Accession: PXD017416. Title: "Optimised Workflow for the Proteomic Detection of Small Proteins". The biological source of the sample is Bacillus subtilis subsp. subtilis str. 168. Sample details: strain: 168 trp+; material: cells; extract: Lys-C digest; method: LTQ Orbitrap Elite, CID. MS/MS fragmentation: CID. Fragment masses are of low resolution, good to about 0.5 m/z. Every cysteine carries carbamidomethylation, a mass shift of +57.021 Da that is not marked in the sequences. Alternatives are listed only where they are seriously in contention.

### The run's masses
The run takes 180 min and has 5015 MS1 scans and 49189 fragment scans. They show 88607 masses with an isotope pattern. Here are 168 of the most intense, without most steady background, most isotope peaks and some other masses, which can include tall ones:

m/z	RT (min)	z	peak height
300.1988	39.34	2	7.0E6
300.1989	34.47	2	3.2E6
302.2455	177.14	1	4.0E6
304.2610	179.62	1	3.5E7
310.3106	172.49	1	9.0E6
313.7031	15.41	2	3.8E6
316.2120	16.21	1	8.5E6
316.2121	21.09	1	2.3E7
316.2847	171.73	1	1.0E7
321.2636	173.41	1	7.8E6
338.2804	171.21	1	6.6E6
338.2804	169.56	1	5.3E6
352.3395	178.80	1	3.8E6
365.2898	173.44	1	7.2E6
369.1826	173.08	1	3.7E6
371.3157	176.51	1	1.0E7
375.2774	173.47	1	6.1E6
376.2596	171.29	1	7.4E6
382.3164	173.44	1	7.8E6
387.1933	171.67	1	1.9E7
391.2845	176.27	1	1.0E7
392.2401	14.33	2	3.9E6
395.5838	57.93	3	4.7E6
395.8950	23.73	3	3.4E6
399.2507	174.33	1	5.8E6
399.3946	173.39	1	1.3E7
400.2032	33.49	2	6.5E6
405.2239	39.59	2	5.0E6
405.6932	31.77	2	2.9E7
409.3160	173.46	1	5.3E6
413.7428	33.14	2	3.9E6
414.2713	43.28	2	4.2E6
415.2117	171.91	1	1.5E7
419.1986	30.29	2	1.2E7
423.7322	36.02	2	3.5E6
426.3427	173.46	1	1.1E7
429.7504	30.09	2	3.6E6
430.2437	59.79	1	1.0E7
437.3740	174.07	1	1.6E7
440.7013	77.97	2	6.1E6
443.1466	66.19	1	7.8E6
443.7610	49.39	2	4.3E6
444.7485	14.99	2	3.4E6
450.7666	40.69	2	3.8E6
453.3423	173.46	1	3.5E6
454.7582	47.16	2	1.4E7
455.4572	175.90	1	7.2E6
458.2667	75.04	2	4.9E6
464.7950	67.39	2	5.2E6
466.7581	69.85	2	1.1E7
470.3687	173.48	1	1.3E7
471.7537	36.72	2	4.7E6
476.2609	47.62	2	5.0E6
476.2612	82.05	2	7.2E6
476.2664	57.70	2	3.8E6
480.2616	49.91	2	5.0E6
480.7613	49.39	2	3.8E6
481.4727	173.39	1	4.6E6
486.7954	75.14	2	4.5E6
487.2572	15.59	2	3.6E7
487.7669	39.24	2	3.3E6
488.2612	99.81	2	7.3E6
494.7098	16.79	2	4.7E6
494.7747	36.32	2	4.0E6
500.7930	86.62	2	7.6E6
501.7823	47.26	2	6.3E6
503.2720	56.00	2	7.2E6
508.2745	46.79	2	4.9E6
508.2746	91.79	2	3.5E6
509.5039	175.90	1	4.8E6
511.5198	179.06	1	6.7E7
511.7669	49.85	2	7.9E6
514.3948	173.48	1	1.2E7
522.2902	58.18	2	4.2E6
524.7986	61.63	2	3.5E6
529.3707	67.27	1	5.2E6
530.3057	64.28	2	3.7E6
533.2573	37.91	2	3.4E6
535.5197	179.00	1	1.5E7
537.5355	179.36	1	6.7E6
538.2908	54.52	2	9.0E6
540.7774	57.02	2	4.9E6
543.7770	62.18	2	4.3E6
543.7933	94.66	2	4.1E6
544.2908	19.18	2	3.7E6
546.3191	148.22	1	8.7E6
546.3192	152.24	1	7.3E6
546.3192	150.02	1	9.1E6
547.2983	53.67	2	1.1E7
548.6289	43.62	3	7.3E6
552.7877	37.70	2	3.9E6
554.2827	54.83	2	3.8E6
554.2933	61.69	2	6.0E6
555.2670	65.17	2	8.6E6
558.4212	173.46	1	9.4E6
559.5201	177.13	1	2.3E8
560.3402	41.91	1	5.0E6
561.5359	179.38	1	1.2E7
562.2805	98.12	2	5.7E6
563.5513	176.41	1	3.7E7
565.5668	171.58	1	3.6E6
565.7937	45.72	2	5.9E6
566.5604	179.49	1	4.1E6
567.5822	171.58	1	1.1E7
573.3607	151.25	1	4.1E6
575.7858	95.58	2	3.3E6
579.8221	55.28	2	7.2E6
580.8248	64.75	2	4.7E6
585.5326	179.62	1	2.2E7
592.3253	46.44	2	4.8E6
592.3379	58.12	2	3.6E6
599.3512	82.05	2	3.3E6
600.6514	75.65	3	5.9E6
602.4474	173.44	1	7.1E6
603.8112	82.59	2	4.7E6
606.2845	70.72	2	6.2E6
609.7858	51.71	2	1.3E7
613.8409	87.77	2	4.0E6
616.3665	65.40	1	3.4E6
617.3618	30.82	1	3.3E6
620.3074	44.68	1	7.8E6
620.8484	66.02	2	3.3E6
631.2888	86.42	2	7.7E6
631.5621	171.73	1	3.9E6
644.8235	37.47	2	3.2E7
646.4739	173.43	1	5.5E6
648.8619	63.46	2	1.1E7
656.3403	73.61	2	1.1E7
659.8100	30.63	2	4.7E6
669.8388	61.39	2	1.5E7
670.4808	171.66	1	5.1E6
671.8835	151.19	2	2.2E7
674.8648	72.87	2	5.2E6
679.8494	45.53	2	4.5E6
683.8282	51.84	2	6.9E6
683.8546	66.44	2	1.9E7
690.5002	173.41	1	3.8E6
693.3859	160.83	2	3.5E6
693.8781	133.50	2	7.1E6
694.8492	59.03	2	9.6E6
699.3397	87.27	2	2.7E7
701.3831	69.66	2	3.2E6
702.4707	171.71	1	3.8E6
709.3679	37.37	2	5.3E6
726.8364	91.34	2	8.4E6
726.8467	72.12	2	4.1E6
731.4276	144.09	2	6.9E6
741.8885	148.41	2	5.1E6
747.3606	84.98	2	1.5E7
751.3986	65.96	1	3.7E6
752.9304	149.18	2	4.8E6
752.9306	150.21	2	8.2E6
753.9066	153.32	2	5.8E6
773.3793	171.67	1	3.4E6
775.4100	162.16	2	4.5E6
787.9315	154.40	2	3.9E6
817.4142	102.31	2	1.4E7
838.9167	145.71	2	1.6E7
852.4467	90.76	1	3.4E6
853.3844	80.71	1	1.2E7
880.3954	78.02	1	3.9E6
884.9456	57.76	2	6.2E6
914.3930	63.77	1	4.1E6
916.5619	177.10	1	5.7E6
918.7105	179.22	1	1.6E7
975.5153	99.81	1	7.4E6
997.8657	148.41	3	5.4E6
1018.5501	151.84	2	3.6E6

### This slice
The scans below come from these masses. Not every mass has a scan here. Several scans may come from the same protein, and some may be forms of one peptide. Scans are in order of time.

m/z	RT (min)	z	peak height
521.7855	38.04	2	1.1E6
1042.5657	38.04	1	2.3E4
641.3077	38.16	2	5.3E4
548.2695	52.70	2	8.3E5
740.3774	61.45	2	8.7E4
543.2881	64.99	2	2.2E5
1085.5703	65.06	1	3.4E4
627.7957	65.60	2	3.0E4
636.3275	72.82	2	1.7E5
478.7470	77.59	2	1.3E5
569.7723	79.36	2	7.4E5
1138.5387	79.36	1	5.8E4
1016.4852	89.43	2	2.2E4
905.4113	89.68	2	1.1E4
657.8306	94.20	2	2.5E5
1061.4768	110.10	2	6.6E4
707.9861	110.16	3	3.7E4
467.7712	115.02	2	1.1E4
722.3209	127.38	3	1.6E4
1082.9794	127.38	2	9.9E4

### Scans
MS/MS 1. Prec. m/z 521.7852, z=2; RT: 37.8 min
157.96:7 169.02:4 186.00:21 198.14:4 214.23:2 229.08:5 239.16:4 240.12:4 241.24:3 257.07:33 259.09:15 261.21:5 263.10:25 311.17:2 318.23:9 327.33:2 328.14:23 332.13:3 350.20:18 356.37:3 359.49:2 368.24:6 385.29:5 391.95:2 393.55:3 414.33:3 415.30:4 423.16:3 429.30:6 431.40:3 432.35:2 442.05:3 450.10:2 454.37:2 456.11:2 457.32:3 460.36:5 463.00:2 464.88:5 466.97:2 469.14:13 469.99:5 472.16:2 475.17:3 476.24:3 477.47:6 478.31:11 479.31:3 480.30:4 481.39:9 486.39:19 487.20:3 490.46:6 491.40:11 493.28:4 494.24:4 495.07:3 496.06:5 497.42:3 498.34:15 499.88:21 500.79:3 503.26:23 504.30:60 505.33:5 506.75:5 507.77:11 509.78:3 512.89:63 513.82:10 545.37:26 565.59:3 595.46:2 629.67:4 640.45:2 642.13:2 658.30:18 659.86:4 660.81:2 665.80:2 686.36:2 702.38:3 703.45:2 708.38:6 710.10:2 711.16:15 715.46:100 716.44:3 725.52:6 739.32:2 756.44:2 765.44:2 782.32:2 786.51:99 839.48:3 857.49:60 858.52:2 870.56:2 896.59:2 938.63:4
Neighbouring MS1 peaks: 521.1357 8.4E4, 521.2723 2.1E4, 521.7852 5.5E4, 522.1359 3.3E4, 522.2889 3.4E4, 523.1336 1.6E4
Annotated peaks: 261.21 = y3 +GGK, 318.23 = y4 +G, 431.40 = y5 +L, 545.37 = y6 +N, 658.30 = y7 +L, 715.46 = y8 +G, 786.51 = y9 +A, 857.49 = y10 +A, 186.00 = b2 +NA, 257.07 = b3 +A, 328.14 = b4 +A, 385.29 = b5 +G, 498.34 = b6 +L, 725.52 = b8 +NL, 839.48 = b10 +GG, 896.59 = b11 +G, 169.02 = b2-NH3, 239.16 = b3-H2O, 311.17 = b4-NH3, 368.24 = b5-NH3, 480.30 = b6-H2O, 708.38 = b8-NH3, 765.44 = b9-NH3, 229.08 = a3, 512.89 = parent-H2O²⁺, 716.44 = y8 13C, 858.52 = y10 13C
Match: NAAAGLNLGGGK
Estimated confidence: firm, 99%
Runners-up: none in contention

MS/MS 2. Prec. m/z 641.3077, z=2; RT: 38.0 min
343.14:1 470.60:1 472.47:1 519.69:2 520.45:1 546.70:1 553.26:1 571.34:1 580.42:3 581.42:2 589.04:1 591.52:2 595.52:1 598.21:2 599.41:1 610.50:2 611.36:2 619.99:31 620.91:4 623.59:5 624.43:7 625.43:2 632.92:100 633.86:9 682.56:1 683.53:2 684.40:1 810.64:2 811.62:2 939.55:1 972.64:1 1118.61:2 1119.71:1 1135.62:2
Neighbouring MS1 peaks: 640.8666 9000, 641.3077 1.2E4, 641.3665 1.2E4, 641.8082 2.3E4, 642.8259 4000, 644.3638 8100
Annotated peaks: 580.42 = y4
Match: [Carbamyl]-GLEETERNYK
Estimated confidence: fair, 70%
Runners-up: none in contention

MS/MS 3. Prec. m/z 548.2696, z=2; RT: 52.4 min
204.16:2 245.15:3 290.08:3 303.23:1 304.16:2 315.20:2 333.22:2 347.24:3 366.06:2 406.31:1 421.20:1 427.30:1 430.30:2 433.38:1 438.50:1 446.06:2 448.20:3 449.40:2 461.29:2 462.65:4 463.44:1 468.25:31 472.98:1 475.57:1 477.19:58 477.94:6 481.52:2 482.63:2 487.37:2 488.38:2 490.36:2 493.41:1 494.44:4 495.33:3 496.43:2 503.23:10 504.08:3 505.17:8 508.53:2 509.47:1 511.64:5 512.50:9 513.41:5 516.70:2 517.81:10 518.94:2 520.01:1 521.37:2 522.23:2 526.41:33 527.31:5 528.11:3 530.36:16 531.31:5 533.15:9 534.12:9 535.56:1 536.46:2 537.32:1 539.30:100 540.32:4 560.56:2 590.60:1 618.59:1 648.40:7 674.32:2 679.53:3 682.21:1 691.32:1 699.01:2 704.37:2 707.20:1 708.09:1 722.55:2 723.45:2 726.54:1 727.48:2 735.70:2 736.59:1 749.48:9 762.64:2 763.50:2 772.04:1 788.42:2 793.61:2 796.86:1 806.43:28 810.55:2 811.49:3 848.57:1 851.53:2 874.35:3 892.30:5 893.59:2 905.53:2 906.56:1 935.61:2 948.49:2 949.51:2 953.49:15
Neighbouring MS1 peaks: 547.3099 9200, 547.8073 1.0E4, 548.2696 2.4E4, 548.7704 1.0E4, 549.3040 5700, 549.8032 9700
Annotated peaks: 204.16 = y2 +GK, 333.22 = y3 +E, 533.15 = y5 +SL, 648.40 = y6 +D, 749.48 = y7 +T, 806.43 = y8 +G, 953.49 = y9 +F, 477.19 = y9²⁺, 290.08 = b3 +AAF, 347.24 = b4 +G, 448.20 = b5 +T, 892.30 = b9, 788.42 = y8-H2O, 468.25 = y9-H2O²⁺, 430.30 = b5-H2O, 874.35 = b9-H2O, 539.30 = parent-H2O²⁺
Match: AAFGTDSLEGK
Estimated confidence: firm, 99%
Runners-up: none in contention

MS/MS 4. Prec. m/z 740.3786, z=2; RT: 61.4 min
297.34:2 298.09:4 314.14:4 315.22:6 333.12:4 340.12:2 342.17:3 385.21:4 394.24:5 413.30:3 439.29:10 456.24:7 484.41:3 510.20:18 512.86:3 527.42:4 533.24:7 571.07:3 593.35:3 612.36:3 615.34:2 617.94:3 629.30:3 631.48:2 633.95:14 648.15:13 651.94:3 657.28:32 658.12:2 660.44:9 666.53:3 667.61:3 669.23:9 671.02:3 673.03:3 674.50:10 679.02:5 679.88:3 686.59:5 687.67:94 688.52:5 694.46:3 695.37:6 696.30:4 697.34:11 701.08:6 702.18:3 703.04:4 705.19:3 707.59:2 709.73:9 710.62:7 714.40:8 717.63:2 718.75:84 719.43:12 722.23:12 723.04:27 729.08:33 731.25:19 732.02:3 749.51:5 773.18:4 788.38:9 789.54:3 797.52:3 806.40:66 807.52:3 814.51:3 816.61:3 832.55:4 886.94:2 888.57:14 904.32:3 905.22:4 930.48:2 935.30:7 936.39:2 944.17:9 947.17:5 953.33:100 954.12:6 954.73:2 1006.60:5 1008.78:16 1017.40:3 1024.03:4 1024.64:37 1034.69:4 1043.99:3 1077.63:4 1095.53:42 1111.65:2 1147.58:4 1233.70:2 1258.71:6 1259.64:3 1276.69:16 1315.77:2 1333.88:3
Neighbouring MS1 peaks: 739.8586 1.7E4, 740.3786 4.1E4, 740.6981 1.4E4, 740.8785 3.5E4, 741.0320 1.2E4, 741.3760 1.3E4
Annotated peaks: none
Match: unidentified

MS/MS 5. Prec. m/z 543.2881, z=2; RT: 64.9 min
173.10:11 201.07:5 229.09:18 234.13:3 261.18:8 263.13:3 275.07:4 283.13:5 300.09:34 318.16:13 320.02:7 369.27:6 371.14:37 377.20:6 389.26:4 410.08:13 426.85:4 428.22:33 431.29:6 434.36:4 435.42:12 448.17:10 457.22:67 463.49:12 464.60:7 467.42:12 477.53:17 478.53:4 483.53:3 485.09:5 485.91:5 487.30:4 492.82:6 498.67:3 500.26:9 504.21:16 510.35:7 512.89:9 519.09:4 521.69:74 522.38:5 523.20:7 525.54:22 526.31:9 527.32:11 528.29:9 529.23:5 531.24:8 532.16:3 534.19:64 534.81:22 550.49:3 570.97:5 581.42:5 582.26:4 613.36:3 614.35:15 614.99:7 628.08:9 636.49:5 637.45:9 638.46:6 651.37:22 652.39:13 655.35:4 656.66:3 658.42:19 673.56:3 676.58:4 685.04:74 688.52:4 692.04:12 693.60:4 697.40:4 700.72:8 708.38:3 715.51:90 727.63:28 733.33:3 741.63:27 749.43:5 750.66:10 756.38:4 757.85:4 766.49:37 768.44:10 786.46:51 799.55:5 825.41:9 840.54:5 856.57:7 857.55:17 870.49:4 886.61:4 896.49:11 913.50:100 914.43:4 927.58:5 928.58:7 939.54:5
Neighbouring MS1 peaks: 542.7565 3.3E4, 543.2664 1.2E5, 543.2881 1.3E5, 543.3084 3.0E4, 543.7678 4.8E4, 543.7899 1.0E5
Compared with scan 1, this peptide measures about 43.01 Da heavier. Shared peaks include that scan's y3, y4, y5, y7, y8, y9 and y10. Moved by the same mass: that scan's b2 to 229.09, b3 to 300.09, b4 to 371.14, b5 to 428.22, b8 to 768.44.
Annotated peaks: 261.18 = y3 +GGK, 318.16 = y4 +G, 431.29 = y5 +L, 658.42 = y7 +LN, 715.51 = y8 +G, 786.46 = y9 +A, 857.55 = y10 +A, 928.58 = y11 +A, 229.09 = b2 +[Carbamyl]-NA, 300.09 = b3 +A, 371.14 = b4 +A, 428.22 = b5 +G, 655.35 = b7 +LN, 768.44 = b8 +L, 825.41 = b9 +G, 939.54 = b11 +GG, 527.32 = y6-H2O, 283.13 = b3-NH3, 523.20 = b6-H2O, 201.07 = a2, 534.19 = parent-H2O²⁺
Match: [Carbamyl]-NAAAGLNLGGGK
Estimated confidence: good, 90%
Runners-up: none in contention

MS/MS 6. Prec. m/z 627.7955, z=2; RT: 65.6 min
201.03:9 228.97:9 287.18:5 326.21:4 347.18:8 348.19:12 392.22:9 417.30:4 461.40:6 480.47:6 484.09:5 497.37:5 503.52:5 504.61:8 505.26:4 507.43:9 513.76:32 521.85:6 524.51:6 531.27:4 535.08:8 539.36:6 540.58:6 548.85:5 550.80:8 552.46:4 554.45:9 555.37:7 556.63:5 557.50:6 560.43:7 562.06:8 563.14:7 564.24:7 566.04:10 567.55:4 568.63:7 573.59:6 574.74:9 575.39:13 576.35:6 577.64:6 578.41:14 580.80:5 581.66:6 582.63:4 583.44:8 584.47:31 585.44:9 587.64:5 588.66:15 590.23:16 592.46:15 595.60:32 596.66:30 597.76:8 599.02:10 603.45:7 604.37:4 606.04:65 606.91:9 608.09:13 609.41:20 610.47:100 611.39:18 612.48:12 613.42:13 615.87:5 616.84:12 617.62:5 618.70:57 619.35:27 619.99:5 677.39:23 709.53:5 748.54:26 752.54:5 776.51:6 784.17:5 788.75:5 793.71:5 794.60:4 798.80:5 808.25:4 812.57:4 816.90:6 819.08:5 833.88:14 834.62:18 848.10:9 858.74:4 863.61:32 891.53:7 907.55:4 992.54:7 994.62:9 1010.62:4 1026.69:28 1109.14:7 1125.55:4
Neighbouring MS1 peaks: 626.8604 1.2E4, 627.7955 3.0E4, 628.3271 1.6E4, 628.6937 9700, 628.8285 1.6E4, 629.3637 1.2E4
Annotated peaks: 348.19 = y3 +SNK, 461.40 = y4 +I, 590.23 = y5 +E, 677.39 = y6 +S, 748.54 = y7 +A, 863.61 = y8 +D, 1026.69 = y9 +Y, 513.76 = y9²⁺, 392.22 = b3 +DLY, 507.43 = b4 +D, 578.41 = b5 +A, 907.55 = b8 +SEI, 994.62 = b9 +S, 560.43 = b5-H2O, 776.51 = b7-H2O, 618.70 = parent-H2O²⁺
Match: DLYDASEISNK
Estimated confidence: firm, 99%
Runners-up: none in contention

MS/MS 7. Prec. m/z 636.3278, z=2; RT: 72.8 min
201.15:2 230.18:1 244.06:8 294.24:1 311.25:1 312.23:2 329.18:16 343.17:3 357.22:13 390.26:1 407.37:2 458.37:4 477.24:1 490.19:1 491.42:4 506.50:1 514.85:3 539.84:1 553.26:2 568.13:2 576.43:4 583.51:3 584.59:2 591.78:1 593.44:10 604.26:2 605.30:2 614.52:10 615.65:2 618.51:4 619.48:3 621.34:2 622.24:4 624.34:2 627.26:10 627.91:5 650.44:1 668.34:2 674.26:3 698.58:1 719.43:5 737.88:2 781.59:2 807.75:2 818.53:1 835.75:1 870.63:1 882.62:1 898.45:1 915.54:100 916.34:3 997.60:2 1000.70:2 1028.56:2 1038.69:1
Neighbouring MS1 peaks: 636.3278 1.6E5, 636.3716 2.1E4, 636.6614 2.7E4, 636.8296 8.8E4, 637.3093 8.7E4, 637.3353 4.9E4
Annotated peaks: 491.42 = y4, 604.26 = y5 +I, 719.43 = y6 +D, 915.54 = y8 +PV, 458.37 = y8²⁺, 514.85 = y9²⁺ +I, 244.06 = b3 +GAD, 357.22 = b4 +I, 329.18 = a4, 627.26 = parent-H2O²⁺, 916.34 = y8 13C
Match: GADIPVDITDQK
Estimated confidence: firm, 99%
Runners-up: none in contention

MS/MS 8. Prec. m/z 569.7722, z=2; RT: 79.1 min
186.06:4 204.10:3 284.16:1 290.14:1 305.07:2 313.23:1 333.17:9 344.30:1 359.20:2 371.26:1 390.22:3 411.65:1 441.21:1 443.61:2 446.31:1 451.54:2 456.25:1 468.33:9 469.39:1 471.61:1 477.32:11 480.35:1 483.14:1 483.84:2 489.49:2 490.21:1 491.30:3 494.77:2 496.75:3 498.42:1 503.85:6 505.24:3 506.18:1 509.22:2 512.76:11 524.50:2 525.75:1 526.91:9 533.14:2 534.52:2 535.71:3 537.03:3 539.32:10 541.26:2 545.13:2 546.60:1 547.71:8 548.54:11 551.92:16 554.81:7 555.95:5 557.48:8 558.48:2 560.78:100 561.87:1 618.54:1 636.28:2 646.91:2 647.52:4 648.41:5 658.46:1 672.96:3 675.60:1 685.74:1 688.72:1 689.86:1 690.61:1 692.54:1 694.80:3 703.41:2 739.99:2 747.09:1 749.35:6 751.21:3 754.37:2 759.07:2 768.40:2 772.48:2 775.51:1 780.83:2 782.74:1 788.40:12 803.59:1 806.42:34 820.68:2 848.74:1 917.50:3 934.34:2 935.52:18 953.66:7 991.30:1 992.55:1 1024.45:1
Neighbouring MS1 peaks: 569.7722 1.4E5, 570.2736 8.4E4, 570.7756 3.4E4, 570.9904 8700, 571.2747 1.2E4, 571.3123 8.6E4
Relative to scan 3, the neutral mass is about 43.01 Da heavier. Recurring here: scan 3's y2, y6, y7, y8 and y9²⁺. Moved by the same mass: scan 3's b4 to 390.22, b5 to 491.30.
Annotated peaks: 204.10 = y2 +GK, 648.41 = y6, 749.35 = y7 +T, 806.42 = y8 +G, 477.32 = y9²⁺ +F, 512.76 = y10²⁺ +A, 390.22 = b4, 491.30 = b5 +T, 468.33 = y9-H2O²⁺, 917.50 = b9-H2O, 333.17 = y3 or b3, 788.40 = b8-H2O or y8-H2O, 935.52 = b9 or y9-H2O, 560.78 = parent-H2O²⁺
Match: [Carbamyl]-AAFGTDSLEGK
Estimated confidence: good, 85%
Runners-up: none in contention

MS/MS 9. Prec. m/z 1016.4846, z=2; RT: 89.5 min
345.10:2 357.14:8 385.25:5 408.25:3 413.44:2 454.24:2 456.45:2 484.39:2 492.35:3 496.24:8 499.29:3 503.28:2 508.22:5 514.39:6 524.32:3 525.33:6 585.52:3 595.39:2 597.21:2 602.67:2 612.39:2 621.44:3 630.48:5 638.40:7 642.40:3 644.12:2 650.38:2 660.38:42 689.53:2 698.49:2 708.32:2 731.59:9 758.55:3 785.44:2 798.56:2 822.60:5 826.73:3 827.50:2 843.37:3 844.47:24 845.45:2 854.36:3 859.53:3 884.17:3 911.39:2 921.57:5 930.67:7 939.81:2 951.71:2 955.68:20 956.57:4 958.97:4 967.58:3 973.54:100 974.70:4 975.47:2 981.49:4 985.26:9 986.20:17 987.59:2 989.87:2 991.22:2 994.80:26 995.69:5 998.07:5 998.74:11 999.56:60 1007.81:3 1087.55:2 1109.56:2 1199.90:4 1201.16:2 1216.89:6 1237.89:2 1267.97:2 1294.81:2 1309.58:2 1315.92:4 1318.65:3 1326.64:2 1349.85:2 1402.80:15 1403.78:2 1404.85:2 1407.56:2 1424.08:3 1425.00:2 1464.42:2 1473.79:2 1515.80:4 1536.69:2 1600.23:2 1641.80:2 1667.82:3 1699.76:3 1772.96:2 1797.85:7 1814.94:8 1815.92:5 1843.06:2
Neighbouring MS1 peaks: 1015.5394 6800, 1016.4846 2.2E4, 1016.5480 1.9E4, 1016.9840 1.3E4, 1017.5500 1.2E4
Annotated peaks: 496.24 = y4, 859.53 = y7 +HLL, 1216.89 = y10 +NQD, 1315.92 = y11 +V, 1402.80 = y12 +S, 1515.80 = y13 +I, 758.55 = y13²⁺, 822.60 = y14²⁺ +Q, 630.48 = b5, 1699.76 = b14, 1814.94 = b15 +D, 499.29 = b4-H2O, 1797.85 = b15-NH3, 1403.78 = y12 13C, 1815.92 = b15 13C
Match: [Carbamyl]-ETDQISVNQDHLLYDAK
Estimated confidence: speculative, 30%
Runners-up: none in contention

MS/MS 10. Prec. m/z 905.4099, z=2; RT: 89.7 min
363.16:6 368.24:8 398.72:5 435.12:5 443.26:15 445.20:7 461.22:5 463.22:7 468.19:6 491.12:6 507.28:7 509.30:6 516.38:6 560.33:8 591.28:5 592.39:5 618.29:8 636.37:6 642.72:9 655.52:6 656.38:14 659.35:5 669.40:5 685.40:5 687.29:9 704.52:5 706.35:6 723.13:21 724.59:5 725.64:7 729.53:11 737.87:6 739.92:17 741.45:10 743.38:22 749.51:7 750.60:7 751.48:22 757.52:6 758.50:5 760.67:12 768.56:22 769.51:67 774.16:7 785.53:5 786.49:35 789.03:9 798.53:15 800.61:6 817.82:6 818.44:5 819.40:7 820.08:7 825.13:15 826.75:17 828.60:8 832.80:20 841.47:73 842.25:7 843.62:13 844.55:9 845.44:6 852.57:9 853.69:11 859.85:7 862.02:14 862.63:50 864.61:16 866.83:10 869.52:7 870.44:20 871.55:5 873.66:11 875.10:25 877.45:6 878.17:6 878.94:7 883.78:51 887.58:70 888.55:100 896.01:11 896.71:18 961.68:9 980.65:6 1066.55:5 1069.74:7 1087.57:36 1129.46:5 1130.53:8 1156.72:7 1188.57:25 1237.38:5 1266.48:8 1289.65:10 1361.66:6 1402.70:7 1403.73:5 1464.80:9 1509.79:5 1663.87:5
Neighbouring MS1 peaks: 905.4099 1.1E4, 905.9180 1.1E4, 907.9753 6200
Annotated peaks: 819.40 = y7, 1087.57 = y10 +PGN, 1188.57 = y11 +T, 1464.80 = y13 +YI, 509.30 = b4, 723.13 = b6 +IT, 877.45 = b8 +PG, 1663.87 = b15, 445.20 = y4-NH3, 560.33 = y5-NH3, 491.12 = b4-H2O, 896.71 = parent-H2O²⁺
Match: [Carbamyl]-NTSYITPGNLEDDAEK
Estimated confidence: tentative, 40%
Runners-up: none in contention

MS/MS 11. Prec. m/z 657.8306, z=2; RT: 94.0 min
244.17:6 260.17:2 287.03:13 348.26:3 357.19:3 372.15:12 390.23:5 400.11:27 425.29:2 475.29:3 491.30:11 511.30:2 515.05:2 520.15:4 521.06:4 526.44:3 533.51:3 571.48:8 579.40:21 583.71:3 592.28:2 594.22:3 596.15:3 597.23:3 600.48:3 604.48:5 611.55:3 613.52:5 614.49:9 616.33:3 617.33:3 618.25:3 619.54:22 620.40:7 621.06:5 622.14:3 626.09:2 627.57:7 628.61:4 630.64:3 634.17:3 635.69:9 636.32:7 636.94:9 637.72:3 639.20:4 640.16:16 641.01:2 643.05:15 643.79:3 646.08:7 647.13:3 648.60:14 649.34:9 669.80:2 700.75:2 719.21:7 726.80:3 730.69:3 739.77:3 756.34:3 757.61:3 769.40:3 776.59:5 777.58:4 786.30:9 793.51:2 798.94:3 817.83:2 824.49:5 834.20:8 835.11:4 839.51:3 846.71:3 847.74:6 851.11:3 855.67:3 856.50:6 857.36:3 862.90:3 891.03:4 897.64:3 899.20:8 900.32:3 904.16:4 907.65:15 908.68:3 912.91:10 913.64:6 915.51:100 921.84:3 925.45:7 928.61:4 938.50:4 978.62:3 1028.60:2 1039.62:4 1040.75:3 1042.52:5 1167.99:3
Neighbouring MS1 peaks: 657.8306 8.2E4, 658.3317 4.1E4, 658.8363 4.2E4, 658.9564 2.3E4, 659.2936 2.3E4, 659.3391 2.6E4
Relative to scan 7, the neutral mass is about 43.01 Da heavier. Shared peaks include that scan's y4, y6 and y8. Shifted by that mass: that scan's b3 to 287.03, b4 to 400.11.
Annotated peaks: 390.23 = y3 +DQK, 491.30 = y4 +T, 719.21 = y6 +DI, 915.51 = y8 +PV, 1028.60 = y9 +I, 287.03 = b3 +[Carbamyl]-GAD, 400.11 = b4 +I, 596.15 = b6 +PV, 824.49 = b8 +DI, 925.45 = b9 +T, 372.15 = a4 or y3-H2O, 648.60 = parent-H2O²⁺
Match: [Carbamyl]-GADIPVDITDQK
Estimated confidence: good, 85%
Runners-up: none in contention

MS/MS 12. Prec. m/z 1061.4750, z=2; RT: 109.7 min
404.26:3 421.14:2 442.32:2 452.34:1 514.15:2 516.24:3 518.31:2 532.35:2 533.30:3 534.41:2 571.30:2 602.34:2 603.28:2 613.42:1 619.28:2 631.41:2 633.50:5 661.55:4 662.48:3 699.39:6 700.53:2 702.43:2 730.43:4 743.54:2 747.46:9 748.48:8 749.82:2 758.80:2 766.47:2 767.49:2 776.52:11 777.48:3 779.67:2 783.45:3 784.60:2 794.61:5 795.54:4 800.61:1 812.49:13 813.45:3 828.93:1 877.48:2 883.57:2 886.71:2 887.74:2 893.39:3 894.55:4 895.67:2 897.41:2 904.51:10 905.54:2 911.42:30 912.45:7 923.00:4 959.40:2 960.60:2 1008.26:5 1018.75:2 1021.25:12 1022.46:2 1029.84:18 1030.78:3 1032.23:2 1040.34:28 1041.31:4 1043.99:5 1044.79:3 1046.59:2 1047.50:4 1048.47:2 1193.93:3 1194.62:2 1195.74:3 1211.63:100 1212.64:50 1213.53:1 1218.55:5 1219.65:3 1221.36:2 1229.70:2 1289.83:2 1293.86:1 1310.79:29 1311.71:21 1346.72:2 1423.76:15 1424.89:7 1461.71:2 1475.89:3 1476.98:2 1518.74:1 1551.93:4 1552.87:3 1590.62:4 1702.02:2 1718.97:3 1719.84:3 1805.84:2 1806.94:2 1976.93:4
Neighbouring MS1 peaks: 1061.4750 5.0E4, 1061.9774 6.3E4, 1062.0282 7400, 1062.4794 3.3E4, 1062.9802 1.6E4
Annotated peaks: 404.26 = y4, 661.55 = y6 +EQ, 776.52 = y7 +D, 904.51 = y8 +Q, 1211.63 = y10 +FC, 1310.79 = y11 +V, 1423.76 = y12 +L, 1551.93 = y13 +Q, 571.30 = b4, 699.39 = b5 +Q, 812.49 = b6 +L, 911.42 = b7 +V, 1218.55 = b9 +FC, 1346.72 = b10 +Q, 1461.71 = b11 +D, 1590.62 = b12 +E, 1805.84 = b14 +QS, 1046.59 = y9-H2O, 1047.50 = y9-NH3, 1194.62 = y10-NH3, 894.55 = b7-NH3, 883.57 = a7, 700.53 = b5 13C, 777.48 = y7 13C, 813.45 = b6 13C, 895.67 = b7-NH3 13C, 905.54 = y8 13C, 912.45 = b7 13C, 1048.47 = y9-NH3 13C, 1212.64 = y10 13C, 1219.65 = b9 13C, 1311.71 = y11 13C, 1424.89 = y12 13C, 1552.87 = y13 13C, 1806.94 = b14 13C
Match: YDYEQLVFCQDEQSGLK
Estimated confidence: firm, 99%
Runners-up: none in contention

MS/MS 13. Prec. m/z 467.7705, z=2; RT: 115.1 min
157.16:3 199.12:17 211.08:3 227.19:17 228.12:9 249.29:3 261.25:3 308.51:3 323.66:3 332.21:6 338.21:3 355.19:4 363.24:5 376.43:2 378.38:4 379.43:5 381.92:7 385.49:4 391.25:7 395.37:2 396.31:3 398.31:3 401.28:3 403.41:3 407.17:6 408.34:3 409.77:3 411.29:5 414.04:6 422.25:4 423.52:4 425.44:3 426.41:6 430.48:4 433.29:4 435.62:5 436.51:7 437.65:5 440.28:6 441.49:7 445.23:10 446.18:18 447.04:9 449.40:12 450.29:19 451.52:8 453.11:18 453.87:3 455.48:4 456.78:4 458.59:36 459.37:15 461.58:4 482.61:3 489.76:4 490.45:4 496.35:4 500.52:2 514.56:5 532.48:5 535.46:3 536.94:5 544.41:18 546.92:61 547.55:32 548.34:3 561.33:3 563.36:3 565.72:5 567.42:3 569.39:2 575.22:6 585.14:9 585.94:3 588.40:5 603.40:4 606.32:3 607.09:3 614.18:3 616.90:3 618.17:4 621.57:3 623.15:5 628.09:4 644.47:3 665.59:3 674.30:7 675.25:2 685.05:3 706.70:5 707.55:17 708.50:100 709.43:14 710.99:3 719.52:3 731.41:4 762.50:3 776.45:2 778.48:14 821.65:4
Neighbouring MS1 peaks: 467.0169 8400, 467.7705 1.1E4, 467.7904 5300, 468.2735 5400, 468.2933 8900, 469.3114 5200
Annotated peaks: 261.25 = y3 +GGK, 332.21 = y4 +A, 445.23 = y5 +I, 544.41 = y6 +V, 707.55 = y7 +Y, 778.48 = y8 +A, 157.16 = b1 +[Carbamyl]-L, 228.12 = b2 +A, 391.25 = b3 +Y, 603.40 = b5 +VI, 731.41 = b7 +AG, 363.24 = a3, 458.59 = parent-H2O²⁺
Match: [Carbamyl]-LAYVIAGGK
Estimated confidence: good, 85%
Runners-up: none in contention

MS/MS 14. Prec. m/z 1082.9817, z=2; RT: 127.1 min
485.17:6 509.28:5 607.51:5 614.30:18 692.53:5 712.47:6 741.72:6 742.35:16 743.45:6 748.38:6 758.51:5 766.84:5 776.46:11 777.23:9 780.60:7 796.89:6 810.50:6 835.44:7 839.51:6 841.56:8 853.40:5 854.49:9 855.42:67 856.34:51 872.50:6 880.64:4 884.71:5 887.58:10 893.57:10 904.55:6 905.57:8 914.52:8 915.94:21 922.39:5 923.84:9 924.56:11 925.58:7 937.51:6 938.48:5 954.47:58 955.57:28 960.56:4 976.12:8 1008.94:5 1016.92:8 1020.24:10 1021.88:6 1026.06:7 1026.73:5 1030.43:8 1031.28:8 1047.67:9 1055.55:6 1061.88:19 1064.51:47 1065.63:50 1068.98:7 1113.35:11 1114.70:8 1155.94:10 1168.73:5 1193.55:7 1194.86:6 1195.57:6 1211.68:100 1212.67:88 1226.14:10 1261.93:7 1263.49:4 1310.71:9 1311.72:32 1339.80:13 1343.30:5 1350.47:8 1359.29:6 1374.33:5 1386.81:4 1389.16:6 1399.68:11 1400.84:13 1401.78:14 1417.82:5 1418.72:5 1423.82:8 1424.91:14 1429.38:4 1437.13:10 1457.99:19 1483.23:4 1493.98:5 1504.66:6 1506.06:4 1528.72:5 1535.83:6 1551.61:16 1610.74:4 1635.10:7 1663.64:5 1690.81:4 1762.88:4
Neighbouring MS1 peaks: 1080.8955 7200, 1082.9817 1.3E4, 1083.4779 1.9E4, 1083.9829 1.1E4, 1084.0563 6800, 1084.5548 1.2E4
Compared with scan 12, the neutral mass is about 43.01 Da heavier. Recurring here: that scan's y7, y8, y10, y11 and y12. Moved by the same mass: scan 12's b4 to 614.30, b5 to 742.35, b6 to 855.42, b7 to 954.47, b11 to 1504.66.
Annotated peaks: 776.46 = y7, 904.55 = y8 +Q, 1064.51 = y9 +C, 1211.68 = y10 +F, 1310.71 = y11 +V, 1423.82 = y12 +L, 712.47 = y12²⁺, 485.17 = b3 +[Carbamyl]-YDY, 614.30 = b4 +E, 742.35 = b5 +Q, 855.42 = b6 +L, 954.47 = b7 +V, 1504.66 = b11, 758.51 = y7-H2O, 1193.55 = y10-H2O, 937.51 = b7-NH3, 743.45 = b5 13C, 955.57 = b7 13C, 1212.67 = y10 13C
Match: [Carbamyl]-YDYEQLVFCQDEQSGLK
Estimated confidence: good, 90%
Runners-up: none in contention

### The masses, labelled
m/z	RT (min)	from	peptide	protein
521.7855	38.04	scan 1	NAAAGLNLGGGK	yqiT
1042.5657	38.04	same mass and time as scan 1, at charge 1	NAAAGLNLGGGK	yqiT
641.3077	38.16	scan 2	[Carbamyl]-GLEETERNYK (uncertain)	fadN, if the peptide is right
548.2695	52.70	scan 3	AAFGTDSLEGK	yqiT
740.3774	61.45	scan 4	unlabelled	-
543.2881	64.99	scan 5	[Carbamyl]-NAAAGLNLGGGK	yqiT
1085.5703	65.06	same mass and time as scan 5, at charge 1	[Carbamyl]-NAAAGLNLGGGK	yqiT
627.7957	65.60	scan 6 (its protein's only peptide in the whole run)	DLYDASEISNK	folC (rests on one peptide)
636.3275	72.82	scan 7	GADIPVDITDQK	pyrR
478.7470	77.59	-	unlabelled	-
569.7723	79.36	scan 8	[Carbamyl]-AAFGTDSLEGK	yqiT
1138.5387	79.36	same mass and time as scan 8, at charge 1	[Carbamyl]-AAFGTDSLEGK	yqiT
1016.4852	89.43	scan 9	[Carbamyl]-ETDQISVNQDHLLYDAK (only a guess)	fadN, if the peptide is right
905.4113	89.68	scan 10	[Carbamyl]-NTSYITPGNLEDDAEK (only a guess)	fadN, if the peptide is right
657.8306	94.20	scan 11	[Carbamyl]-GADIPVDITDQK	pyrR
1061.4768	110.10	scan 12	YDYEQLVFCQDEQSGLK	yqiT
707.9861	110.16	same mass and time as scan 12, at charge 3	YDYEQLVFCQDEQSGLK	yqiT
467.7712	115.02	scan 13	[Carbamyl]-LAYVIAGGK	fadN
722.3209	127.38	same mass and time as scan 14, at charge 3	[Carbamyl]-YDYEQLVFCQDEQSGLK	yqiT
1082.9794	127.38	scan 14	[Carbamyl]-YDYEQLVFCQDEQSGLK	yqiT

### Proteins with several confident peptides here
- Scans 1, 3, 5, 8, 12 and 14: 3 peptides of Leucine dehydrogenase (yqiT, P54531). These scans cover residues 10-26, 69-80 and 164-174 of its 364 residues.